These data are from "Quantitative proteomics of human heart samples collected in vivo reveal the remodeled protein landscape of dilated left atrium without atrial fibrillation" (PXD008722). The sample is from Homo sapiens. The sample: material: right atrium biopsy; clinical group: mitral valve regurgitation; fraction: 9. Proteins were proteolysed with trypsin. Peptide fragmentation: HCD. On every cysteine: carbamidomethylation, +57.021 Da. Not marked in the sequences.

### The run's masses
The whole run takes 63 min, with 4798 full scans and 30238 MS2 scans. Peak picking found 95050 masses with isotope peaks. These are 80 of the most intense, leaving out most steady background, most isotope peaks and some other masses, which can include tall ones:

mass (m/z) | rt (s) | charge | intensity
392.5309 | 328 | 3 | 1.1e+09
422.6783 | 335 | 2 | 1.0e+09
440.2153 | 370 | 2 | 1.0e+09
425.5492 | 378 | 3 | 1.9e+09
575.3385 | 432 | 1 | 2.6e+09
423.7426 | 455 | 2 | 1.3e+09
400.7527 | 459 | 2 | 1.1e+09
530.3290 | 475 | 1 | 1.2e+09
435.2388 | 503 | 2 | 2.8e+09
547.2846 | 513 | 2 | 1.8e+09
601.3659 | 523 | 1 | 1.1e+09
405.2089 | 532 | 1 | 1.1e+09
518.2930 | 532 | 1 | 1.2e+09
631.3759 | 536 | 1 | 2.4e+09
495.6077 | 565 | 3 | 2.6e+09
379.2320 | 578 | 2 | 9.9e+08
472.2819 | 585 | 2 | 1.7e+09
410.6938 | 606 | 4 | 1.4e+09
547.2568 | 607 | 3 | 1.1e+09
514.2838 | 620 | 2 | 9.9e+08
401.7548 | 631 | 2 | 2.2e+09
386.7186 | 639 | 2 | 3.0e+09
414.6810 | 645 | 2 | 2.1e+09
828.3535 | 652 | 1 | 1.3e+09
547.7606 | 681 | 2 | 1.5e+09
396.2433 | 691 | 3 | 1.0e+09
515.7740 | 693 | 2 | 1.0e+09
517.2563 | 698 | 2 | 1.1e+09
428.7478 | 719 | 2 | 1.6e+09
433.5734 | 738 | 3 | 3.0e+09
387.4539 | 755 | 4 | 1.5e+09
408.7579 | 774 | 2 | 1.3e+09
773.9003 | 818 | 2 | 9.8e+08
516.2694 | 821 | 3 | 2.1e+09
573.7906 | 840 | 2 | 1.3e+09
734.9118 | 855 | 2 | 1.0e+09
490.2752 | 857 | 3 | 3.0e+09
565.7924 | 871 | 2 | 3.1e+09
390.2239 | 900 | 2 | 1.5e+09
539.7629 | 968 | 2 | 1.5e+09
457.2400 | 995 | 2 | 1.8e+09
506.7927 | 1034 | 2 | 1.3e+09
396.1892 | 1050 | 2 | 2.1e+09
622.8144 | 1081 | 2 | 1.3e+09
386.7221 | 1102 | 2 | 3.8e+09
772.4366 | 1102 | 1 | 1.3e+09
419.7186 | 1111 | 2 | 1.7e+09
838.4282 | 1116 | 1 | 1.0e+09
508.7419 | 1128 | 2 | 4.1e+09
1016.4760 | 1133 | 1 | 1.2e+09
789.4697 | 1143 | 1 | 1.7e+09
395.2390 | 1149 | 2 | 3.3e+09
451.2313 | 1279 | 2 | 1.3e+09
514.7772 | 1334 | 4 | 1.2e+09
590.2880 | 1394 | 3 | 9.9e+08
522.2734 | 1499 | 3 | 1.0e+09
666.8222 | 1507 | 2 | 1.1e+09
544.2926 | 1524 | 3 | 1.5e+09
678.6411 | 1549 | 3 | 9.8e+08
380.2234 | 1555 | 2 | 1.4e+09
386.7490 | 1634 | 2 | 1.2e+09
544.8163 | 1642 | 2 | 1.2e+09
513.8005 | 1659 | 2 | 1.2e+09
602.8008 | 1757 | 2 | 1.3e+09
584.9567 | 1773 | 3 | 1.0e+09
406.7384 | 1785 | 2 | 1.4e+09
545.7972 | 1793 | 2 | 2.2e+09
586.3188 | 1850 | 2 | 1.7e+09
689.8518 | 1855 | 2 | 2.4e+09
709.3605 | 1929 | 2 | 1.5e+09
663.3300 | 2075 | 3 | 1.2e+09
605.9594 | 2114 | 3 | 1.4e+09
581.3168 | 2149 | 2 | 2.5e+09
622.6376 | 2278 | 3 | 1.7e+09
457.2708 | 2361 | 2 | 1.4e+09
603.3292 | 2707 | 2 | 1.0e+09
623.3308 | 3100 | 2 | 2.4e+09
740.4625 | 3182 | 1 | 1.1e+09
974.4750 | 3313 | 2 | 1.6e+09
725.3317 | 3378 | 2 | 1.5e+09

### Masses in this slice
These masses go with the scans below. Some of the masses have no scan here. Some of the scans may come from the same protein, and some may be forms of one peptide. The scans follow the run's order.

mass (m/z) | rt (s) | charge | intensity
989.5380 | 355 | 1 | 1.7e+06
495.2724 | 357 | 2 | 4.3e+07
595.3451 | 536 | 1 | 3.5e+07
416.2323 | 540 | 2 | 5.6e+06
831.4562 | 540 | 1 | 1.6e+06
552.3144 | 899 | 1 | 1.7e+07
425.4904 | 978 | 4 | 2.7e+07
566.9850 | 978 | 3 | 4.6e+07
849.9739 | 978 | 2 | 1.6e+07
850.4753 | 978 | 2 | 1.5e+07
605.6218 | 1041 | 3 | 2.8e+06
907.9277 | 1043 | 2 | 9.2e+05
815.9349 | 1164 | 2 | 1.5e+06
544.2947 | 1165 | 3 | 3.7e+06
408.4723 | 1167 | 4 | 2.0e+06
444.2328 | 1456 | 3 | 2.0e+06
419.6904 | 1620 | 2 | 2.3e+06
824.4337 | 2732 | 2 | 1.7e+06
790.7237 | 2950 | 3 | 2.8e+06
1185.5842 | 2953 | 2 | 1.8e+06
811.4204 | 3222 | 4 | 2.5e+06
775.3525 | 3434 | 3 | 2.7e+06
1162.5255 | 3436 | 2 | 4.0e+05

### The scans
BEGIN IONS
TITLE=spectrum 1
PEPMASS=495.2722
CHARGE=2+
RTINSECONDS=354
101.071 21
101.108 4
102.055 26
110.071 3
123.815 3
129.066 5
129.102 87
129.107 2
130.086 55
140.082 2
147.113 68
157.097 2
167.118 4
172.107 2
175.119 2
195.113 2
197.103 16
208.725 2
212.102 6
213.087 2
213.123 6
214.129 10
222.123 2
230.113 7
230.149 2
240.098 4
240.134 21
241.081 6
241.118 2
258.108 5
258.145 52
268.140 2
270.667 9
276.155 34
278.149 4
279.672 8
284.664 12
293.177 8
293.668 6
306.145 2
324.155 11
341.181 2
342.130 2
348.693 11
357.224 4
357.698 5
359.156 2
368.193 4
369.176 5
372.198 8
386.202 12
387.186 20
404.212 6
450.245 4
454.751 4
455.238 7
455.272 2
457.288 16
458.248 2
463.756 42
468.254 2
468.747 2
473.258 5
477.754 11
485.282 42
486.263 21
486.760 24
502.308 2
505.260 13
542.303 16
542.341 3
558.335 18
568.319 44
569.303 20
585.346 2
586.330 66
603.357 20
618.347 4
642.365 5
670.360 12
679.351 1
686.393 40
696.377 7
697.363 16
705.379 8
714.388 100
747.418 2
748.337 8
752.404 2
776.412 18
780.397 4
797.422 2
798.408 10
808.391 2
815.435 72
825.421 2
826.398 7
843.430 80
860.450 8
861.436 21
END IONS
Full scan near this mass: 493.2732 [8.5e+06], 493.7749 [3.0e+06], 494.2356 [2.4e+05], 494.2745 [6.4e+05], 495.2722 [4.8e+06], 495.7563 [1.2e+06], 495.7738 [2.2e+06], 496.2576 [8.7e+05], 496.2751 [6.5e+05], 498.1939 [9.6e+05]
Fragment assignments: y1+ (147.113); y2+ (276.155); y3+ (404.212); y4+ (505.260); y5+ (618.347); y6+ (705.379); y7+ (776.412); b2+ (214.129); b4+ (372.198); b5+ (485.282); b6+ (586.330); b6++ (293.668); b7+ (714.388); b7++ (357.698); b8+ (843.430); y1-H2O+ (129.102); y1-NH3+ (130.086); y2-H2O+ (258.145); y3-H2O+ (386.202); y3-NH3+ (387.186); y8-NH3++ (458.248); b2-NH3+ (197.103); b3-NH3+ (268.140); b5-NH3+ (468.254); b6-H2O+ (568.319); b6-NH3+ (569.303); b6-H2O++ (284.664); b7-H2O+ (696.377); b7-NH3+ (697.363); b7-H2O++ (348.693); b8-H2O+ (825.421); b8-NH3+ (826.398); a5+ (457.288); a6+ (558.335); a7+ (686.393); a8+ (815.435); parent-H2O++ (486.263); parent-NH3++ (486.760); int. TQ-H2O (212.102); int. TQ (230.113); int. QE-H2O (240.098); int. QE (258.108); int. TQE (359.156); imm Q (101.071); imm K (101.108); imm E (102.055)
Likeliest peptide: GRASLTQEK, probability 99%
From: NADP-dependent malic enzyme (ME1, P48163)

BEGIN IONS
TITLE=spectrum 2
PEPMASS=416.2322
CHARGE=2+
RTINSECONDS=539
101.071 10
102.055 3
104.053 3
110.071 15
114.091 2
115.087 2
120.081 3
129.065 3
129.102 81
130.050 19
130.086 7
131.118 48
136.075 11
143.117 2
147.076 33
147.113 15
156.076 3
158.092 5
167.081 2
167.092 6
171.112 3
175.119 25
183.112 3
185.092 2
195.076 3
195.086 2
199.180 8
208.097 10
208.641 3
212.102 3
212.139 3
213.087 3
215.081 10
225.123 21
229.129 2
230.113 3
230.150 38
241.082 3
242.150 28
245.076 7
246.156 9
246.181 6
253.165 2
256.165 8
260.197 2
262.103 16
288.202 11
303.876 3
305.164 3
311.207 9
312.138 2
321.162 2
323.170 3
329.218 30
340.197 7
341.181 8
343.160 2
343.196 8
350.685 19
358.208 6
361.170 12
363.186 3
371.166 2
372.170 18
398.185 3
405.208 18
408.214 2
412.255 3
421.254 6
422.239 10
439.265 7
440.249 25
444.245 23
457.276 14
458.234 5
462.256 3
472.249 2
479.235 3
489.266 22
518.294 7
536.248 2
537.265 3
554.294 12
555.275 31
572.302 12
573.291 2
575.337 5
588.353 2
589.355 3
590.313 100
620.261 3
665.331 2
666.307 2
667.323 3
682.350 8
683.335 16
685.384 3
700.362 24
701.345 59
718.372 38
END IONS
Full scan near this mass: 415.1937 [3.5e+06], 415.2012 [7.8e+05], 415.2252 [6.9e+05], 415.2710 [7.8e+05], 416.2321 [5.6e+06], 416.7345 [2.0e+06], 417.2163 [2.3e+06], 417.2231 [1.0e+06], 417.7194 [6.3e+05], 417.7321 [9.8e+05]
Fragment assignments: y1+ (147.076); y2+ (262.103); y3+ (361.170); y4+ (489.266); y5+ (590.313); y6+ (718.372); b2+ (242.150); b3+ (343.196); b6+ (685.384); y1-H2O+ (129.065); y1-NH3+ (130.050); y2-NH3+ (245.076); y3-H2O+ (343.160); y5-H2O+ (572.302); y5-NH3+ (573.291); y6-H2O+ (700.362); y6-NH3+ (701.345); y6-H2O++ (350.685); b2-NH3+ (225.123); int. TKV-H2O (311.207); int. TKV (329.218); int. QTK-H2O (340.197); int. QTK (358.208); int. TKVD (444.245); int. QTKV (457.276); imm Q (101.071)
Likeliest peptide: IQTKVDQ, probability 99%
From: NADP-dependent malic enzyme (ME1, P48163)

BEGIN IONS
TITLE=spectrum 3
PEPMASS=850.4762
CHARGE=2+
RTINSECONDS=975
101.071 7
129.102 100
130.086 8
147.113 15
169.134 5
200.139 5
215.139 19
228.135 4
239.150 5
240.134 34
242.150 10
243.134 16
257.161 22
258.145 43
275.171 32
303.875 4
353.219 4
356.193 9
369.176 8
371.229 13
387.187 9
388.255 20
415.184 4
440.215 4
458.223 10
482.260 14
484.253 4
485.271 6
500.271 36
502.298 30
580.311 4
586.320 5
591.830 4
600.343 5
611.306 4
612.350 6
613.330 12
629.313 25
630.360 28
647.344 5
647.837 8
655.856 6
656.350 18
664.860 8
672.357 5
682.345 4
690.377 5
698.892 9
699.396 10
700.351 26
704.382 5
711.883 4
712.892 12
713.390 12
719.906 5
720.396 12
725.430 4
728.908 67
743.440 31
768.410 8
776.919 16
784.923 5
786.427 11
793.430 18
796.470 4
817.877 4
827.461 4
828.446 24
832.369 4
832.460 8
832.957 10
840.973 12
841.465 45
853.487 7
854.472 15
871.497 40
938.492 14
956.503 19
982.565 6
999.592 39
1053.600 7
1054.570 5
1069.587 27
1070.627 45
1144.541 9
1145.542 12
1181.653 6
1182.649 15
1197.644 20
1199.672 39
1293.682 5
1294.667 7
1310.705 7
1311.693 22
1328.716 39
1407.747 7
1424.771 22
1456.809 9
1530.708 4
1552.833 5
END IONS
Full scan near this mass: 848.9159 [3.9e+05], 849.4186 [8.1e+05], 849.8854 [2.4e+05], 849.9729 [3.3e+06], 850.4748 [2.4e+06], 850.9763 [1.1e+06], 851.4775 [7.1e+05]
Fragment assignments: y1+ (147.113); y2+ (275.171); y3+ (388.255); y4+ (502.298); y5+ (630.360); y6+ (743.440); y7+ (871.497); y8+ (999.592); y9+ (1070.627); y10+ (1199.672); y10++ (600.343); y11+ (1328.716); y11++ (664.860); y12+ (1456.809); y12++ (728.908); y13++ (793.430); b2+ (243.134); b3+ (371.229); b4+ (500.271); b5+ (629.313); b6+ (700.351); b7+ (828.446); b8+ (956.503); b9+ (1069.587); b10+ (1197.644); b11+ (1311.693); b11++ (656.350); b12+ (1424.771); b12++ (712.892); b13+ (1552.833); b13++ (776.919); y1-H2O+ (129.102); y1-NH3+ (130.086); y2-H2O+ (257.161); y2-NH3+ (258.145); y4-NH3+ (485.271); y5-NH3+ (613.330); y7-NH3+ (854.472); y8-NH3+ (982.565); y9-NH3+ (1053.600); y10-H2O+ (1181.653); y10-NH3+ (1182.649); y10-NH3++ (591.830); y11-H2O+ (1310.705); y11-H2O++ (655.856); y12-H2O++ (719.906); y12-NH3++ (720.396); y13-NH3++ (784.923); b3-H2O+ (353.219); b4-H2O+ (482.260); b5-H2O+ (611.306); b6-H2O+ (682.345); b8-H2O+ (938.492); b11-H2O+ (1293.682); b11-NH3+ (1294.667); b11-H2O++ (647.344); b11-NH3++ (647.837); b12-NH3+ (1407.747); b12-NH3++ (704.382); b13-NH3++ (768.410); a2+ (215.139); a6+ (672.357); parent-H2O++ (840.973); parent-NH3++ (841.465); int. AK (200.139); int. NL (228.135); int. QI (242.150); int. IQN (356.193); int. EKE-H2O (369.176); int. EKE (387.187); int. KEEA (458.223); int. QIQN (484.253); imm Q (101.071); b12++ isotope (713.390)
Likeliest peptide: LEKEEAKQIQNLQK selected as M+1, probability 99%
From: cAMP-dependent protein kinase type I-alpha regulatory subunit (PRKAR1A, P10644)

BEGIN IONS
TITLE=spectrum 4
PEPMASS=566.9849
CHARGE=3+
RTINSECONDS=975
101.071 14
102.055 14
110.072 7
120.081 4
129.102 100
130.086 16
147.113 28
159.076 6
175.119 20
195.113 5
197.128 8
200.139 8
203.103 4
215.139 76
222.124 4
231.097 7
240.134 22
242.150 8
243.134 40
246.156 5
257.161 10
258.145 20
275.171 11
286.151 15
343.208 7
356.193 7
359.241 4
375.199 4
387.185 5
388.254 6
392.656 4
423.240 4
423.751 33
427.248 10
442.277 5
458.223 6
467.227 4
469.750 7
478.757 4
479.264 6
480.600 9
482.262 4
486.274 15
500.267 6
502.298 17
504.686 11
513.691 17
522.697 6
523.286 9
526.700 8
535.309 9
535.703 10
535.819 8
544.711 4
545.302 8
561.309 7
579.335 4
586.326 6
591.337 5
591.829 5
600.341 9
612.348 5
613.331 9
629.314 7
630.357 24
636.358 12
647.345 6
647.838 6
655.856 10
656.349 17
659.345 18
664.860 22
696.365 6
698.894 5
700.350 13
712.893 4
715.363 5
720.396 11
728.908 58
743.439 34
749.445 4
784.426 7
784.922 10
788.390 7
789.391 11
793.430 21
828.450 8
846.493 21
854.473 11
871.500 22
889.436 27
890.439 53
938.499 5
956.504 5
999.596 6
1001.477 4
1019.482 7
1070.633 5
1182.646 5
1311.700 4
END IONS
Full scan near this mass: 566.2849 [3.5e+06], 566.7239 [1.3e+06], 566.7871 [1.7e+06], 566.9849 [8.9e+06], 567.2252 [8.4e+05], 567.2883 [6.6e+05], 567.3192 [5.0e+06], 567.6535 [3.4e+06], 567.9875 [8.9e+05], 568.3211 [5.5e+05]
Fragment assignments: y1+ (147.113); y2+ (275.171); y3+ (388.254); y4+ (502.298); y5+ (630.357); y6+ (743.439); y7+ (871.500); y8+ (999.596); y9+ (1070.633); y9++ (535.819); y10++ (600.341); y11++ (664.860); y12++ (728.908); y12+++ (486.274); y13++ (793.430); b2+ (243.134); b4+ (500.267); b5+ (629.314); b6+ (700.350); b7+ (828.450); b8+ (956.504); b8++ (478.757); b11+ (1311.700); b11++ (656.349); b12++ (712.893); y1-H2O+ (129.102); y1-NH3+ (130.086); y2-H2O+ (257.161); y2-NH3+ (258.145); y5-NH3+ (613.331); y7-NH3+ (854.473); y10-NH3+ (1182.646); y10-H2O++ (591.337); y10-NH3++ (591.829); y11-H2O++ (655.856); y12-NH3++ (720.396); y13-H2O++ (784.426); y13-NH3++ (784.922); b4-H2O+ (482.262); b8-H2O+ (938.499); b8-H2O++ (469.750); b11-H2O++ (647.345); b11-NH3++ (647.838); a2+ (215.139); parent-NH3+++ (561.309); int. AK (200.139); int. IQN (356.193); int. EKE (387.185); int. KEEA (458.223); imm Q (101.071); imm E (102.055)
Likeliest peptide: LEKEEAKQIQNLQK, probability 99%
From: cAMP-dependent protein kinase type I-alpha regulatory subunit (PRKAR1A, P10644)
Looks chimeric with: LQTENGELAR, charge 2, m/z 565.79; its peaks: y1+ (175.119); b2+ (242.150); y2+ (246.156); y3+ (359.241); y5+ (545.302); y6+ (659.345); y7+ (788.390); y8+ (889.436)

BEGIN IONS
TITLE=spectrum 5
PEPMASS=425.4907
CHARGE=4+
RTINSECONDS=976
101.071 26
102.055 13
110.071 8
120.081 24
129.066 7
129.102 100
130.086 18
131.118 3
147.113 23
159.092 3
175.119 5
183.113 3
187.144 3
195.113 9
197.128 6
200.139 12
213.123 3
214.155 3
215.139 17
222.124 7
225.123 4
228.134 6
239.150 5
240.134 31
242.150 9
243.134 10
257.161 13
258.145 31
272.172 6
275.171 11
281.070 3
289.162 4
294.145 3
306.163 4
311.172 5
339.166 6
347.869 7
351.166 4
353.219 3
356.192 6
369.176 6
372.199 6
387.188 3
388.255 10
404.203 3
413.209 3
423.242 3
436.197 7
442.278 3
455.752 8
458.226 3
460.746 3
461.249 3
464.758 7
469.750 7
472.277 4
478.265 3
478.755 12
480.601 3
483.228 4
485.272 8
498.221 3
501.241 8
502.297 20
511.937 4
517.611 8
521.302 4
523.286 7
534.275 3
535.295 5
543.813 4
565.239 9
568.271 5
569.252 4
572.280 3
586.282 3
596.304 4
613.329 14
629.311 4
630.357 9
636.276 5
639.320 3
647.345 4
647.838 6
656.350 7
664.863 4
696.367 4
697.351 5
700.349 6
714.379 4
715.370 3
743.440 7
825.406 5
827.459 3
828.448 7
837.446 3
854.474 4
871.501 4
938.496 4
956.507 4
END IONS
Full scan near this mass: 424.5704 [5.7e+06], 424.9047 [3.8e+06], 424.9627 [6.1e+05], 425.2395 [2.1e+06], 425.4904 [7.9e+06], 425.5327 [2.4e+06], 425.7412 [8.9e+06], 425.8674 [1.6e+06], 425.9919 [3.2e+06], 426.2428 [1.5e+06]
Same neutral mass as scan 4, at another charge and at about the same time. The peaks in common include scan 4's y1+, y2+, y3+, y4+, y5+, y6+, y7+ and y11++.
Fragment assignments: y1+ (147.113); y2+ (275.171); y3+ (388.255); y4+ (502.297); y5+ (630.357); y6+ (743.440); y7+ (871.501); y11++ (664.863); b2+ (243.134); b5+ (629.311); b6+ (700.349); b7+ (828.448); b8+ (956.507); b8++ (478.755); b9++ (535.295); b11++ (656.350); y1-H2O+ (129.102); y1-NH3+ (130.086); y2-H2O+ (257.161); y2-NH3+ (258.145); y4-NH3+ (485.272); y5-NH3+ (613.329); y7-NH3+ (854.474); b2-H2O+ (225.123); b3-H2O+ (353.219); b8-H2O+ (938.496); b8-H2O++ (469.750); b11-H2O++ (647.345); b11-NH3++ (647.838); a2+ (215.139); int. IQN (356.192); int. EKE-H2O (369.176); int. EKE (387.188); int. KEEA (458.226); imm Q (101.071); imm E (102.055)
Likeliest peptide: LEKEEAKQIQNLQK, probability 99%
From: cAMP-dependent protein kinase type I-alpha regulatory subunit (PRKAR1A, P10644)

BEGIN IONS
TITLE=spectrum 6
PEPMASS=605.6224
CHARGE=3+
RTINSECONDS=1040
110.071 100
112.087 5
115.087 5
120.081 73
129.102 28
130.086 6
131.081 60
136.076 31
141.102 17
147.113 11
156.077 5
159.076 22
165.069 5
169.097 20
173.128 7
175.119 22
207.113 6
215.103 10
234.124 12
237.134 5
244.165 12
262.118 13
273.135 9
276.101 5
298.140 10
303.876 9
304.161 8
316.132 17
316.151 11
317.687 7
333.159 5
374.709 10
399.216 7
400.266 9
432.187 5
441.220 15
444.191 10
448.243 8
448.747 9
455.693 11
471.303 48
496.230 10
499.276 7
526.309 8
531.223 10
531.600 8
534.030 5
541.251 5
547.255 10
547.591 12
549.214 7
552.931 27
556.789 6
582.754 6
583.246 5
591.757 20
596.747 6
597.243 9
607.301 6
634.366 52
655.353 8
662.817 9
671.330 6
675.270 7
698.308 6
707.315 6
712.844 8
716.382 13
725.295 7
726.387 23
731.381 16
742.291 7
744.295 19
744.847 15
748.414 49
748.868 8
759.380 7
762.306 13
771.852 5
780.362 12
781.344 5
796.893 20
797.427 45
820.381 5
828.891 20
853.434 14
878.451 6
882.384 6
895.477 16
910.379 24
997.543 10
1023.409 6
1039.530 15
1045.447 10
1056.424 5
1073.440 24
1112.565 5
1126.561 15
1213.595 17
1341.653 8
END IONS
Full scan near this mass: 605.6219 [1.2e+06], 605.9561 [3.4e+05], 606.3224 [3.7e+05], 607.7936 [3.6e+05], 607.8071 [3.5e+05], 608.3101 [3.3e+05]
Fragment assignments: y1+ (147.113); y2+ (244.165); y3+ (400.266); y4+ (471.303); y5+ (634.366); y5++ (317.687); y6+ (748.414); y6++ (374.709); y7+ (895.477); y7++ (448.243); y9+ (1039.530); y10+ (1126.561); y11+ (1213.595); y11++ (607.301); y12+ (1341.653); y12++ (671.330); y13++ (744.847); y14++ (780.362); y15++ (828.891); y15+++ (552.931); b2+ (159.076); y1-H2O+ (129.102); y1-NH3+ (130.086); y6-NH3+ (731.381); y7-NH3+ (878.451); y12-NH3++ (662.817); y13-CH4SO++ (712.844); y14-NH3++ (771.852); y15-CH4SO++ (796.893); y15-NH3++ (820.381); a2+ (131.081); int. PAM[Oxidation] (316.132); int. PAM[Oxidation]Q (444.191); int. PAM[Oxidation]QS (531.223); imm R-NH3 (112.087); imm F (120.081); imm Y (136.076); y7++ isotope (448.747)
Likeliest peptide: SAPAM[Oxidation]QSSGSFNYARPK, probability 99%
From: Palladin (PALLD, Q8WX93)

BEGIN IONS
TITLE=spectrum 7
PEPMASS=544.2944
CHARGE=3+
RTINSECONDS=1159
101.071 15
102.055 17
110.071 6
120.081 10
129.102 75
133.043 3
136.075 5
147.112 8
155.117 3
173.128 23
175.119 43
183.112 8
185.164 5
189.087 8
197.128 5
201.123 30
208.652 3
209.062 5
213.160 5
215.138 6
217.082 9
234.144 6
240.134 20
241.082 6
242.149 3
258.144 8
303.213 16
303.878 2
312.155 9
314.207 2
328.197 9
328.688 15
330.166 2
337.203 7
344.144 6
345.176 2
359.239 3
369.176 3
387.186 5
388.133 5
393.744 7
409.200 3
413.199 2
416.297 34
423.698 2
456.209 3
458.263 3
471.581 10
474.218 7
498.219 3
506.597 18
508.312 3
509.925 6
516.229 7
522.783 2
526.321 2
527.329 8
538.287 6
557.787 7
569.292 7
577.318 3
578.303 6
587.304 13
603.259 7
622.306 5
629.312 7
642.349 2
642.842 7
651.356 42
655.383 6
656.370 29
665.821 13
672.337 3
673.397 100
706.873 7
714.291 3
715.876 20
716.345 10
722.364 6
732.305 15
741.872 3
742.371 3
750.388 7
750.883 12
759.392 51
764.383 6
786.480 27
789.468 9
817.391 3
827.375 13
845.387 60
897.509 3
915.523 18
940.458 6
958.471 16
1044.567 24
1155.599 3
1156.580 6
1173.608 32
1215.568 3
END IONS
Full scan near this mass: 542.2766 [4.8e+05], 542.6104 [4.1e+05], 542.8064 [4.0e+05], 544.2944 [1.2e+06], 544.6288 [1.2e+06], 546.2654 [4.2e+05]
Fragment assignments: y1+ (175.119); y2+ (303.213); y3+ (416.297); y3++ (208.652); y5+ (673.397); y5++ (337.203); y6+ (786.480); y6++ (393.744); y7+ (915.523); y8+ (1044.567); y8++ (522.783); y9+ (1173.608); y10++ (651.356); y11++ (715.876); y12++ (759.392); y12+++ (506.597); b2+ (201.123); b3+ (330.166); b4+ (458.263); b5+ (587.304); b6+ (716.345); b7+ (845.387); b8+ (958.471); b10+ (1215.568); y4-H2O+ (527.329); y5-H2O+ (655.383); y5-NH3+ (656.370); y5-H2O++ (328.197); y5-NH3++ (328.688); y7-H2O+ (897.509); y9-H2O+ (1155.599); y9-NH3+ (1156.580); y9-H2O++ (578.303); y10-H2O++ (642.349); y10-NH3++ (642.842); y11-H2O++ (706.873); y12-H2O++ (750.388); y12-NH3++ (750.883); b2-H2O+ (183.112); b3-H2O+ (312.155); b5-H2O+ (569.292); b7-H2O+ (827.375); b8-H2O+ (940.458); a2+ (173.128); a7+ (817.391); parent-H2O+++ (538.287); int. SE-CO (189.087); int. SE (217.082); int. EK-H2O (240.134); int. IQ (242.149); int. EK (258.144); int. SEK (345.176); int. EKE-H2O (369.176); int. EKE (387.186); int. EEE (388.133); int. SEKE (474.218); int. EKEE (516.229); imm Q (101.071); imm E (102.055)
Likeliest peptide: LSEKEEEIQELKR, probability 99%
From: cGMP-dependent protein kinase 1 (PRKG1, Q13976)

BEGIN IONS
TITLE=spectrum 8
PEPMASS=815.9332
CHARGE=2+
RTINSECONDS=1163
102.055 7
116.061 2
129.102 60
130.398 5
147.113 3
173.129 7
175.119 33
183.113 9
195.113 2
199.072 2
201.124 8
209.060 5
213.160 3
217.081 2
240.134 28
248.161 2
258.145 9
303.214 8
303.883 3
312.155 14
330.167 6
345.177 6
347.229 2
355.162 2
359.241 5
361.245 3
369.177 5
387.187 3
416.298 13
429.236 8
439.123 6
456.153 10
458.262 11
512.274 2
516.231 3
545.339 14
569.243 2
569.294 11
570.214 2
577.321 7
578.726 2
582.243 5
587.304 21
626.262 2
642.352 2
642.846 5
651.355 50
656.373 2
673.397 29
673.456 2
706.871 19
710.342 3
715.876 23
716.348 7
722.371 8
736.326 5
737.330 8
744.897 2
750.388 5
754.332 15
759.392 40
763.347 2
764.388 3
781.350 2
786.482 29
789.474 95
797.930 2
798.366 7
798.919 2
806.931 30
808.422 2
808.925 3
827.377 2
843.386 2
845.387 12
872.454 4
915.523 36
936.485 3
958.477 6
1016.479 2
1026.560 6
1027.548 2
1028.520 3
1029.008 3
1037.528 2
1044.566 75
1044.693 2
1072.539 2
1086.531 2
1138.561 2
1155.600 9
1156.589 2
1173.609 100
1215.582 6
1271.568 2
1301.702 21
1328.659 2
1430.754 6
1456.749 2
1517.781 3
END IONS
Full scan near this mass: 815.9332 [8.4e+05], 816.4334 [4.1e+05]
Same neutral mass as scan 7, in a different charge state and at about the same time. Shared peaks include that scan's y5+, y6+, y7+, y8+, y9+, y10++, y11++ and y12++.
Fragment assignments: y1+ (175.119); y2+ (303.214); y3+ (416.298); y4+ (545.339); y5+ (673.397); y6+ (786.482); y7+ (915.523); y8+ (1044.566); y9+ (1173.609); y10+ (1301.702); y10++ (651.355); y11+ (1430.754); y11++ (715.876); y12+ (1517.781); y12++ (759.392); b2+ (201.124); b3+ (330.167); b4+ (458.262); b5+ (587.304); b6+ (716.348); b7+ (845.387); b8+ (958.477); b9+ (1086.531); b10+ (1215.582); b11+ (1328.659); b12+ (1456.749); y5-NH3+ (656.373); y8-H2O+ (1026.560); y8-NH3+ (1027.548); y9-H2O+ (1155.600); y9-NH3+ (1156.589); y10-H2O++ (642.352); y10-NH3++ (642.846); y11-H2O++ (706.871); y12-H2O++ (750.388); b2-H2O+ (183.113); b3-H2O+ (312.155); b5-H2O+ (569.294); b7-H2O+ (827.377); a2+ (173.129); parent-H2O++ (806.931); int. SE-H2O (199.072); int. SE (217.081); int. EK-H2O (240.134); int. EK (258.145); int. SEK (345.177); int. EKE-H2O (369.177); int. EKE (387.187); int. EKEE (516.231); imm E (102.055)
Likeliest peptide: LSEKEEEIQELKR, probability 99%
From: cGMP-dependent protein kinase 1 (PRKG1, Q13976)

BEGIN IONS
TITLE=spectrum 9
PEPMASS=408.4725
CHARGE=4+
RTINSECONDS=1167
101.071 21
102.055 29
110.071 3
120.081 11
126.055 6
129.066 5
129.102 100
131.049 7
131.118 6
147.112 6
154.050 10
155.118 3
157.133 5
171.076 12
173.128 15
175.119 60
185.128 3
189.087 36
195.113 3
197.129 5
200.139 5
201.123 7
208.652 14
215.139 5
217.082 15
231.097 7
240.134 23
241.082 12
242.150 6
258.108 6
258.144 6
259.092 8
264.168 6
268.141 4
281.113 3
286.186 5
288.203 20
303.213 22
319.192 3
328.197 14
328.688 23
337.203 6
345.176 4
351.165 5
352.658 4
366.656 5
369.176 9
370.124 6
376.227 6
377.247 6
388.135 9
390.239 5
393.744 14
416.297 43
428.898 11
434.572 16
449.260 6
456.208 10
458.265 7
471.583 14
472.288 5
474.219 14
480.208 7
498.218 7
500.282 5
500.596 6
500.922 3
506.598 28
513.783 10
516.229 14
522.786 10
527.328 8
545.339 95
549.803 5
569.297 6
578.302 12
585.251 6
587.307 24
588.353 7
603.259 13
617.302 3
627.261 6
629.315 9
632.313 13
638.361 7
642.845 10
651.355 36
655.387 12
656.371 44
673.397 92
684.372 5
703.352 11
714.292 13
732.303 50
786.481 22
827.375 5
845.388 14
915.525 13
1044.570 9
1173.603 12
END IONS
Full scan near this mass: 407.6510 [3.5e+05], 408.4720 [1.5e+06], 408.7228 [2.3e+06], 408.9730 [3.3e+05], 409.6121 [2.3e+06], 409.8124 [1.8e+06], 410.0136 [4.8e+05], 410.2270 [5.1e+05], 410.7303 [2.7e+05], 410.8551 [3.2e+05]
Same neutral mass as scan 7, in a different charge state and at about the same time. The peaks in common include that scan's y6+, y6++, y7+, y8+, y8++, y9+, y10++ and y12+++.
Fragment assignments: y1+ (175.119); y2+ (303.213); y3+ (416.297); y3++ (208.652); y4+ (545.339); y5+ (673.397); y5++ (337.203); y6+ (786.481); y6++ (393.744); y7+ (915.525); y8+ (1044.570); y8++ (522.786); y9+ (1173.603); y10++ (651.355); y10+++ (434.572); y12+++ (506.598); b2+ (201.123); b4+ (458.265); b5+ (587.307); b7+ (845.388); y2-NH3+ (286.186); y3-NH3++ (200.139); y4-H2O+ (527.328); y4-H2O++ (264.168); y5-H2O+ (655.387); y5-NH3+ (656.371); y5-H2O++ (328.197); y5-NH3++ (328.688); y7-H2O++ (449.260); y8-H2O++ (513.783); y9-H2O++ (578.302); y10-NH3++ (642.845); b5-H2O+ (569.297); b7-H2O+ (827.375); a2+ (173.128); int. SE-CO (189.087); int. SE (217.082); int. EE-CO (231.097); int. EK-H2O (240.134); int. EE-H2O (241.082); int. IQ (242.150); int. QE (258.108); int. EK (258.144); int. EE (259.092); int. SEK (345.176); int. EEE-H2O (370.124); int. EEE (388.135); int. SEKE (474.219); int. EKEE (516.229); imm Q (101.071); imm E (102.055)
Likeliest peptide: LSEKEEEIQELKR, probability 99%
From: cGMP-dependent protein kinase 1 (PRKG1, Q13976)

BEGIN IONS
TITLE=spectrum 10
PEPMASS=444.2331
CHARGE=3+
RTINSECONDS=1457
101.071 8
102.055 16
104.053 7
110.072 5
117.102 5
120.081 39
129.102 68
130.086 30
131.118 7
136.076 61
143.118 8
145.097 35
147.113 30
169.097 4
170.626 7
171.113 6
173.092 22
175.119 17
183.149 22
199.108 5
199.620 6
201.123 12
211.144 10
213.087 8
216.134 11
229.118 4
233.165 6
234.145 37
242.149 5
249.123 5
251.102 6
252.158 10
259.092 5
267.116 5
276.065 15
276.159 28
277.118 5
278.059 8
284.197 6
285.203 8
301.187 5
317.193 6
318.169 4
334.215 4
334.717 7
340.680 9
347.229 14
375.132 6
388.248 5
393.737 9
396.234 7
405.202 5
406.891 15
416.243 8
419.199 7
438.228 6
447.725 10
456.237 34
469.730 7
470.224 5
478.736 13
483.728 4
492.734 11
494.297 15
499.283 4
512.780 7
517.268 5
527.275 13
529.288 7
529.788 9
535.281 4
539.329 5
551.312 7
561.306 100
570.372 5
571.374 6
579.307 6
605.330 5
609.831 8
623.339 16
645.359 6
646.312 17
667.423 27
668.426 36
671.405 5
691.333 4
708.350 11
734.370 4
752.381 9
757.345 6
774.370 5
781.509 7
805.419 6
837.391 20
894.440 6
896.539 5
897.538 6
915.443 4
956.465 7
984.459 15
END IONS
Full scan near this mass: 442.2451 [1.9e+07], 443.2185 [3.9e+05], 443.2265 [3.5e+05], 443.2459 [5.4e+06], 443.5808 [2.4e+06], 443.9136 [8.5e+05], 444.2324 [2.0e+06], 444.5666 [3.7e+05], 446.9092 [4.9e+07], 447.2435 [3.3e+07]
Fragment assignments: y1+ (147.113); y2+ (234.145); y3+ (347.229); y4+ (494.297); y5+ (623.339); y6+ (752.381); y7+ (915.443); b2+ (285.203); b3+ (416.243); b4+ (579.307); b5+ (708.350); b6+ (837.391); b6++ (419.199); b7+ (984.459); b7++ (492.734); y1-H2O+ (129.102); y1-NH3+ (130.086); y2-H2O+ (216.134); y5-H2O+ (605.330); y6-H2O+ (734.370); b3-H2O++ (199.620); b7-H2O++ (483.728); a3+ (388.248); a4+ (551.312); a7+ (956.465); parent-H2O+++ (438.228); int. LS (201.123); int. EF-CO (249.123); int. EE (259.092); int. EF (277.118); imm E (102.055); imm M (104.053); imm F (120.081); imm Y (136.076)
Likeliest peptide: RKMYEEFLSK, probability 99%
From: cAMP-dependent protein kinase type I-alpha regulatory subunit (PRKAR1A, P10644) (or a close relative)

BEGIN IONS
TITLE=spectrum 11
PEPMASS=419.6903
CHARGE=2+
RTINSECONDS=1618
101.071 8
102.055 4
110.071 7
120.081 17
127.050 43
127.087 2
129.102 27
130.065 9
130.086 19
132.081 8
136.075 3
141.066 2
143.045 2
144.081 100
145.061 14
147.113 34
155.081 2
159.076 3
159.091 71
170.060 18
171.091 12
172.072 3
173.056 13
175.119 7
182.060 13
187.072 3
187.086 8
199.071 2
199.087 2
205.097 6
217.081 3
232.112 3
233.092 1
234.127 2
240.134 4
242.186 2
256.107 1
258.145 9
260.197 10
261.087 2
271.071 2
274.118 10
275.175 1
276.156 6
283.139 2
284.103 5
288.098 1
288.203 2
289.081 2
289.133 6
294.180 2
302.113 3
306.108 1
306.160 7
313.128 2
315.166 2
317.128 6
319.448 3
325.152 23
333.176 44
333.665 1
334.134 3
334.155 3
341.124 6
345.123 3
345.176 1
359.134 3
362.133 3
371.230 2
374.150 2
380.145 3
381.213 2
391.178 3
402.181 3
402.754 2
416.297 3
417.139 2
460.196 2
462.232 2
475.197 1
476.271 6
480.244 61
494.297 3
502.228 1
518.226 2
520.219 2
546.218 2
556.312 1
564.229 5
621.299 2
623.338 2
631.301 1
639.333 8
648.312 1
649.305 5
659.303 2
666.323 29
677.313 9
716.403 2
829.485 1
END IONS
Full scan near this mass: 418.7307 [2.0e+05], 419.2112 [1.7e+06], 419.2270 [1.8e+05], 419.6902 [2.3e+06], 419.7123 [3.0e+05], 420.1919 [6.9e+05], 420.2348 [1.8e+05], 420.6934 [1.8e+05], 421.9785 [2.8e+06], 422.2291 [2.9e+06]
Fragment assignments: y1+ (147.113); y2+ (276.156); y3+ (333.176); y4+ (480.244); y5+ (666.323); y5++ (333.665); y6++ (391.178); b2+ (173.056); b3+ (359.134); y1-H2O+ (129.102); y1-NH3+ (130.086); y2-H2O+ (258.145); y3-H2O+ (315.166); y4-H2O+ (462.232); y4-NH3++ (232.112); y5-H2O+ (648.312); y5-NH3++ (325.152); b3-H2O+ (341.124); a2+ (145.061); int. GE-CO (159.076); int. GE (187.072); int. FG (205.097); int. DW-CO (274.118); int. DW (302.113); int. WF-CO (306.160); int. WF (334.155); int. WFGE (520.219); imm E (102.055); imm F (120.081); imm W (159.091)
Likeliest peptide: GDWFGEK, probability 99%
From: cGMP-dependent protein kinase 1 (PRKG1, Q13976)

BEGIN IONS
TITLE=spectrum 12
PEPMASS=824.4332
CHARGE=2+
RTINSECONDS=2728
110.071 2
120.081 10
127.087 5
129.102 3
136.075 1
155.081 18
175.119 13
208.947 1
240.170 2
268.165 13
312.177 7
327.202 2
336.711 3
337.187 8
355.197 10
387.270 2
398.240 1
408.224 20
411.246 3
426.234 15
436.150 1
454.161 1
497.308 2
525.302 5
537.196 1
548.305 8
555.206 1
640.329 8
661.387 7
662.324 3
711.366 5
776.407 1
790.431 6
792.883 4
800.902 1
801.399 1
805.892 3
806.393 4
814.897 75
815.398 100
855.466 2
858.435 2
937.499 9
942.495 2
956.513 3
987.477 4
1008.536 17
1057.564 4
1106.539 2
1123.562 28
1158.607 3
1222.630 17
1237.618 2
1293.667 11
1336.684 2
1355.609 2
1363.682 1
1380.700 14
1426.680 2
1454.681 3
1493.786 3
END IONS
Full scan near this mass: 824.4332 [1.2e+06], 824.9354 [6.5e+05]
Fragment assignments: y1+ (175.119); y5+ (661.387); y6+ (790.431); y8+ (1008.536); y10+ (1222.630); y11+ (1293.667); b4+ (355.197); b5+ (426.234); b7+ (640.329); b9+ (858.435); b10+ (987.477); b4-H2O+ (337.187); b5-H2O+ (408.224); a4+ (327.202); a5+ (398.240); int. VPA (268.165); imm F (120.081)
Likeliest peptide: TGVPADVFAENMKLR, probability 35% or TGVAPVDFAENMKLR, probability 30% or TGVAPDVFAENMKLR, probability 5%

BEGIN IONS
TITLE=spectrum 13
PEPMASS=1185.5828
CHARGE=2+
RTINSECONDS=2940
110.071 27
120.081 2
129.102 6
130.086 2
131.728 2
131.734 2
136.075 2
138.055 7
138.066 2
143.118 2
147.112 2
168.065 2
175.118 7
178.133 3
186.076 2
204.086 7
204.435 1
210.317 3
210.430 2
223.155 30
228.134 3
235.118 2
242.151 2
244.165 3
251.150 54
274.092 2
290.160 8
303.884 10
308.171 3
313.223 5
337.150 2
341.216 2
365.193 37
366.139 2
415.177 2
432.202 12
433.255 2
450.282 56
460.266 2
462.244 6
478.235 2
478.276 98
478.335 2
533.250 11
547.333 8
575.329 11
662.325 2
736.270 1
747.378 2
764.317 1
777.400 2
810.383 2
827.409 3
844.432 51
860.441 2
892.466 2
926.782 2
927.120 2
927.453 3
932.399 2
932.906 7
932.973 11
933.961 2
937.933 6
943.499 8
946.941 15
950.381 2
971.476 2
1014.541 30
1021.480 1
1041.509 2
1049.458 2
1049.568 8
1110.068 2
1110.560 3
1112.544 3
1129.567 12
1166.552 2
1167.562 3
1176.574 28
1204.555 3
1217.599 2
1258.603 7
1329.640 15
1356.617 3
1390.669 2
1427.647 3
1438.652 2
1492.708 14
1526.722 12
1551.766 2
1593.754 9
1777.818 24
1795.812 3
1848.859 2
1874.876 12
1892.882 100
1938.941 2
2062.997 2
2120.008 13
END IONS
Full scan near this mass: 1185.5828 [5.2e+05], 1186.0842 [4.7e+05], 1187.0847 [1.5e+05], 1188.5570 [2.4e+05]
Fragment assignments: y1+ (175.118); y3+ (432.202); y4+ (533.250); y6+ (747.378); y7+ (844.432); y8+ (943.499); y9+ (1014.541); y10+ (1129.567); y11+ (1258.603); y12+ (1329.640); y13+ (1492.708); y14+ (1593.754); y15+ (1795.812); y16+ (1892.882); y16++ (946.941); y18+ (2062.997); y19+ (2120.008); b2+ (251.150); b3+ (308.171); b4+ (365.193); b5+ (478.276); b6+ (575.329); b7+ (777.400); b9+ (1041.509); b10+ (1112.544); b12+ (1356.617); b13+ (1427.647); b14+ (1526.722); b18+ (1938.941); y3-NH3+ (415.177); y7-NH3+ (827.409); y15-H2O+ (1777.818); y16-H2O+ (1874.876); y16-H2O++ (937.933); b3-H2O+ (290.160); b5-H2O+ (460.266); b8-H2O+ (860.441); a2+ (223.155); a5+ (450.282); a6+ (547.333); parent-H2O++ (1176.574); int. LGG (228.134); int. LGGI (341.216); imm H (110.071); imm Y (136.075)
Likeliest peptide: HLGGIPW[Oxidation]TYAEDAVPTLTPCR, probability 90%
From: Cytochrome b-c1 complex subunit 1, mitochondrial (UQCRC1, P31930)

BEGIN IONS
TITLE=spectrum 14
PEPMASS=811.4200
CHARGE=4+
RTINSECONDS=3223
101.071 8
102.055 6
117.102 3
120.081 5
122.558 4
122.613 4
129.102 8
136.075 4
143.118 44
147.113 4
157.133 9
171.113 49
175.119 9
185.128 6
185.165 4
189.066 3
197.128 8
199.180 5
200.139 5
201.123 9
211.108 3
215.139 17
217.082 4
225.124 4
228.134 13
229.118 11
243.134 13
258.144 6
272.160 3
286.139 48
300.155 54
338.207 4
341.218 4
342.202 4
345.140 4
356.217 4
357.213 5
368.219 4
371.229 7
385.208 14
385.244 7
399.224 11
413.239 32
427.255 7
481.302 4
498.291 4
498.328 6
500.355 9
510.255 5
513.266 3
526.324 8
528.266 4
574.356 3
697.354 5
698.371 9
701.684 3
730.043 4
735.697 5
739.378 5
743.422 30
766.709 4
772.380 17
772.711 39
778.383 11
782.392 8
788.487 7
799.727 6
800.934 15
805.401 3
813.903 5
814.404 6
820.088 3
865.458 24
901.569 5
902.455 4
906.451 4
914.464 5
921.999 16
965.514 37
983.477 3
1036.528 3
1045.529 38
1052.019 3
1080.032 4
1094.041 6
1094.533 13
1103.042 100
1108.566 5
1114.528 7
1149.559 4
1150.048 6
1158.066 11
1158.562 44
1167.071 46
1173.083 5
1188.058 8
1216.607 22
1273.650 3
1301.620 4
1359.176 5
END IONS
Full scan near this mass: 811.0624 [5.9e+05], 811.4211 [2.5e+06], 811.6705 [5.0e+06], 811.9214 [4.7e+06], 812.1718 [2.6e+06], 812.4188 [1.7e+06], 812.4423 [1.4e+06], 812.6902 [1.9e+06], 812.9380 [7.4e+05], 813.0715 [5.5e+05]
Fragment assignments: y1+ (175.119); y4+ (500.355); y12++ (743.422); y13++ (800.934); y14++ (865.458); y15++ (921.999); y16++ (965.514); y17++ (1045.529); y17+++ (697.354); y18++ (1103.042); y18+++ (735.697); y19++ (1167.071); y19+++ (778.383); y20++ (1216.607); y23++ (1359.176); y23+++ (906.451); b2+ (171.113); b3+ (300.155); b4+ (413.239); b5+ (526.324); b7+ (698.371); y17-H2O++ (1036.528); y18-H2O++ (1094.041); y18-NH3++ (1094.533); y19-H2O++ (1158.066); y19-NH3++ (1158.562); a2+ (143.118); a3+ (272.160); a4+ (385.244); a5+ (498.328); int. VQ-CO (200.139); int. SL (201.123); int. VE-H2O (211.108); int. EL-CO (215.139); int. EL-H2O (225.124); int. VQ (228.134); int. VE (229.118); int. EL (243.134); int. EK (258.144); int. LGD (286.139); int. ELL-H2O (338.207); int. IVQ (341.218); int. VEL (342.202); int. ELL (356.217); int. IEK (371.229); int. GDIV (385.208); int. LLGD (399.224); imm Q (101.071); imm E (102.055)
Likeliest peptide: AVELLGDIVQN[Deamidated]CSLEDSQIEKERDVILR, probability 98%
From: Cytochrome b-c1 complex subunit 1, mitochondrial (UQCRC1, P31930)

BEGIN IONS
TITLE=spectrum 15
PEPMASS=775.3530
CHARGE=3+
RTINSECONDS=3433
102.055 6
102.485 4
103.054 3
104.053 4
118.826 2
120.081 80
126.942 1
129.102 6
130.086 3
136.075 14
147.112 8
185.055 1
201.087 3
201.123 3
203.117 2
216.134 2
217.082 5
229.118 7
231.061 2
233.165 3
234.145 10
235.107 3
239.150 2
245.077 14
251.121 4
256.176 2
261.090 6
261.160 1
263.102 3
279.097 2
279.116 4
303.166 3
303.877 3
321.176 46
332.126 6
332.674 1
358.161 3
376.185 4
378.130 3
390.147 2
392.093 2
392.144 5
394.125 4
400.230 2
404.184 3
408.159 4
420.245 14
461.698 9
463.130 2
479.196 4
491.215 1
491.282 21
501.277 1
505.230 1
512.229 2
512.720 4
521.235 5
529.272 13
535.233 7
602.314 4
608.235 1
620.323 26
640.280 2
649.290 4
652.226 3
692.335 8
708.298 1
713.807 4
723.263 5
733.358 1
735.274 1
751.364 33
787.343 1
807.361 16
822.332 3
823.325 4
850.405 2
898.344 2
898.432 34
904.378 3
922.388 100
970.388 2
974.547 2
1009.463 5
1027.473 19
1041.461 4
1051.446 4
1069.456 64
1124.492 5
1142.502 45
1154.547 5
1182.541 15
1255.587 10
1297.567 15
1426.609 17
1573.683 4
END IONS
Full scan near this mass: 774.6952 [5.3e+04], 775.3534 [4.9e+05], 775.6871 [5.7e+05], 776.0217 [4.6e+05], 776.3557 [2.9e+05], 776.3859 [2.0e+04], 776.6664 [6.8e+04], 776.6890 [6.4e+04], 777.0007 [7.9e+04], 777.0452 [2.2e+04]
Fragment assignments: y1+ (147.112); y2+ (234.145); y3+ (321.176); y4+ (420.245); y5+ (491.282); y6+ (620.323); y7+ (751.364); y7++ (376.185); y8+ (898.432); y9+ (1027.473); y10+ (1142.502); y11+ (1255.587); b2+ (256.176); b4+ (400.230); b5+ (529.272); b6+ (692.335); b7+ (807.361); b7++ (404.184); b8+ (922.388); b8++ (461.698); b9+ (1069.456); b9++ (535.233); b10+ (1182.541); b11+ (1297.567); b11++ (649.290); b12+ (1426.609); b12++ (713.807); b13+ (1573.683); b13++ (787.343); y1-H2O+ (129.102); y1-NH3+ (130.086); y2-H2O+ (216.134); y3-H2O+ (303.166); y6-H2O+ (602.314); y7-H2O+ (733.358); y9-H2O+ (1009.463); y10-H2O+ (1124.492); b2-NH3+ (239.150); b2-NH3++ (120.081); b8-H2O+ (904.378); b9-H2O+ (1051.446); b11-H2O++ (640.280); a5+ (501.277); a9+ (1041.461); a10+ (1154.547); int. EA (201.087); int. LD-CO (201.123); int. SE (217.082); int. LD (229.118); int. DD (231.061); int. FL-CO (233.165); int. DF-CO (235.107); int. DE (245.077); int. FM-CO (251.121); int. ME (261.090); int. FL (261.160); int. DF (263.102); int. YD (279.097); int. FM (279.116); int. MEA (332.126); int. LDE (358.161); int. DDF (378.130); int. EFM-H2O (390.147); int. DEF (392.144); int. YDD (394.125); int. EFM (408.159); int. FMEA (479.196); int. DDFL (491.215); int. FLDE (505.230); imm E (102.055); imm M (104.053); imm Y (136.075)
Likeliest peptide: VRGSEYDDFLDEFMEAVSSK, probability 99%
From: NADP-dependent malic enzyme (ME1, P48163)

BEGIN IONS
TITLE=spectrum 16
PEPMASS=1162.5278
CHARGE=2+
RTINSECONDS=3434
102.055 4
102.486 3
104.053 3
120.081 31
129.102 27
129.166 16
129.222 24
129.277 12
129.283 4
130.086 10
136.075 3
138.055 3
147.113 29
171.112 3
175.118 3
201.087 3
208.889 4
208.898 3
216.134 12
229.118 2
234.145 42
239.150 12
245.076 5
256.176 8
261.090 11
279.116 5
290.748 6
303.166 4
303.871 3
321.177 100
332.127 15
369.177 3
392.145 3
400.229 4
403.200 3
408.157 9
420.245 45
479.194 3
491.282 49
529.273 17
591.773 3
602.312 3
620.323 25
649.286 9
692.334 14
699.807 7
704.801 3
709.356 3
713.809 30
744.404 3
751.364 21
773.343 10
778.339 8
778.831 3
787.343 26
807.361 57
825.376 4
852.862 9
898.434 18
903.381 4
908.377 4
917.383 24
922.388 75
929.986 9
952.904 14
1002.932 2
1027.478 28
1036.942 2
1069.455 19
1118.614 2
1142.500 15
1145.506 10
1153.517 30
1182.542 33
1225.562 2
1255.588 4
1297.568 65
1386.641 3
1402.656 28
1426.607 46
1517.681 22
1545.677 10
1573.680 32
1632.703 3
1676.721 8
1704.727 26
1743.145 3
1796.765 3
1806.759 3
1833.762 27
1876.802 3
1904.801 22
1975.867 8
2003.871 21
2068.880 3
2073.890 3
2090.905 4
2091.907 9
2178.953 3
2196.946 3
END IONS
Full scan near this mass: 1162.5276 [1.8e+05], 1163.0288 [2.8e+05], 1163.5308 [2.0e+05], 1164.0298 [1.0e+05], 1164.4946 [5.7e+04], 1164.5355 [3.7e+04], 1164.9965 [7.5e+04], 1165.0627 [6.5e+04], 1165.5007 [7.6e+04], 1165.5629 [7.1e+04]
Same neutral mass as scan 15, at another charge and at about the same time. Shared peaks include scan 15's y4+, y5+, y6+, y7+, y8+, y9+, y10+ and y11+.
Fragment assignments: y1+ (147.113); y2+ (234.145); y3+ (321.177); y4+ (420.245); y5+ (491.282); y6+ (620.323); y7+ (751.364); y8+ (898.434); y9+ (1027.478); y10+ (1142.500); y11+ (1255.588); y12+ (1402.656); y13+ (1517.681); y14+ (1632.703); y18+ (2068.880); b2+ (256.176); b4+ (400.229); b5+ (529.273); b6+ (692.334); b7+ (807.361); b8+ (922.388); b9+ (1069.455); b10+ (1182.542); b10++ (591.773); b11+ (1297.568); b11++ (649.286); b12+ (1426.607); b12++ (713.809); b13+ (1573.680); b13++ (787.343); b14+ (1704.727); b14++ (852.862); b15+ (1833.762); b15++ (917.383); b16+ (1904.801); b16++ (952.904); b17+ (2003.871); b18+ (2090.905); y1-H2O+ (129.102); y1-NH3+ (130.086); y2-H2O+ (216.134); y3-H2O+ (303.166); y6-H2O+ (602.312); b2-NH3+ (239.150); b12-H2O++ (704.801); b13-H2O++ (778.339); b13-NH3++ (778.831); b15-H2O++ (908.377); b18-NH3+ (2073.890); b18-H2O++ (1036.942); a13+ (1545.677); a14+ (1676.721); a16+ (1876.802); a17+ (1975.867); parent-H2O++ (1153.517); int. AV (171.112); int. EA (201.087); int. LD (229.118); int. DE (245.076); int. ME (261.090); int. FM (279.116); int. MEA (332.127); int. DEF (392.145); int. EFM (408.157); int. FMEA (479.194); imm E (102.055); imm M (104.053); imm F (120.081); imm Y (136.075)
Likeliest peptide: VRGSEYDDFLDEFMEAVSSK, probability 99%
From: NADP-dependent malic enzyme (ME1, P48163)

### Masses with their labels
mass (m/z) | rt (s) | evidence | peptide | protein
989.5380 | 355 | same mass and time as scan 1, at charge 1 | GRASLTQEK | ME1
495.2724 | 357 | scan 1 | GRASLTQEK | ME1
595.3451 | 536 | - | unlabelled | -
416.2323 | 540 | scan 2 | IQTKVDQ | ME1
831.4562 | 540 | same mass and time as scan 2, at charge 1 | IQTKVDQ | ME1
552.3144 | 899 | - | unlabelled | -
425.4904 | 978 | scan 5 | LEKEEAKQIQNLQK | PRKAR1A
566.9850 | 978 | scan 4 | LEKEEAKQIQNLQK | PRKAR1A
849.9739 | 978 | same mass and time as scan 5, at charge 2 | LEKEEAKQIQNLQK | PRKAR1A
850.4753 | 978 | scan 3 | LEKEEAKQIQNLQK selected as M+1 | PRKAR1A
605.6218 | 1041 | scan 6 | SAPAM[Oxidation]QSSGSFNYARPK | PALLD
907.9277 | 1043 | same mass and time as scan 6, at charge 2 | SAPAM[Oxidation]QSSGSFNYARPK | PALLD
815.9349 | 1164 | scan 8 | LSEKEEEIQELKR | PRKG1
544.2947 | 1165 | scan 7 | LSEKEEEIQELKR | PRKG1
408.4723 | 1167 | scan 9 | LSEKEEEIQELKR | PRKG1
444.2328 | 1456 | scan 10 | RKMYEEFLSK | PRKAR1A (or a close relative)
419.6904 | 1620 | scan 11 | GDWFGEK | PRKG1
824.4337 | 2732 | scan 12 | TGVPADVFAENMKLR (only a guess) | -
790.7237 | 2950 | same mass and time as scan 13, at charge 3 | HLGGIPW[Oxidation]TYAEDAVPTLTPCR | UQCRC1
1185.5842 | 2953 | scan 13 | HLGGIPW[Oxidation]TYAEDAVPTLTPCR | UQCRC1
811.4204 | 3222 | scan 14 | AVELLGDIVQN[Deamidated]CSLEDSQIEKERDVILR | UQCRC1
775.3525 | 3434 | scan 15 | VRGSEYDDFLDEFMEAVSSK | ME1
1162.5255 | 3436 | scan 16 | VRGSEYDDFLDEFMEAVSSK | ME1

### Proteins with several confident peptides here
- Scans 1, 2, 15 and 16: 3 peptides of NADP-dependent malic enzyme (ME1, P48163). These scans cover residues 216-235, 343-351 and 566-572 of its 572 residues.
- Scans 3, 4, 5 and 10: 2 peptides of cAMP-dependent protein kinase type I-alpha regulatory subunit (PRKAR1A, P10644). These scans cover residues 57-70 and 243-252 of its 381 residues. 1 of the peptides could also come from a close relative.
- Scans 7, 8, 9 and 11: 2 peptides of cGMP-dependent protein kinase 1 (PRKG1, Q13976). These scans cover residues 26-38 and 287-293 of its 671 residues.
- Scans 13 and 14: 2 peptides of Cytochrome b-c1 complex subunit 1, mitochondrial (UQCRC1, P31930). These scans cover residues 143-170 and 249-269 of its 480 residues.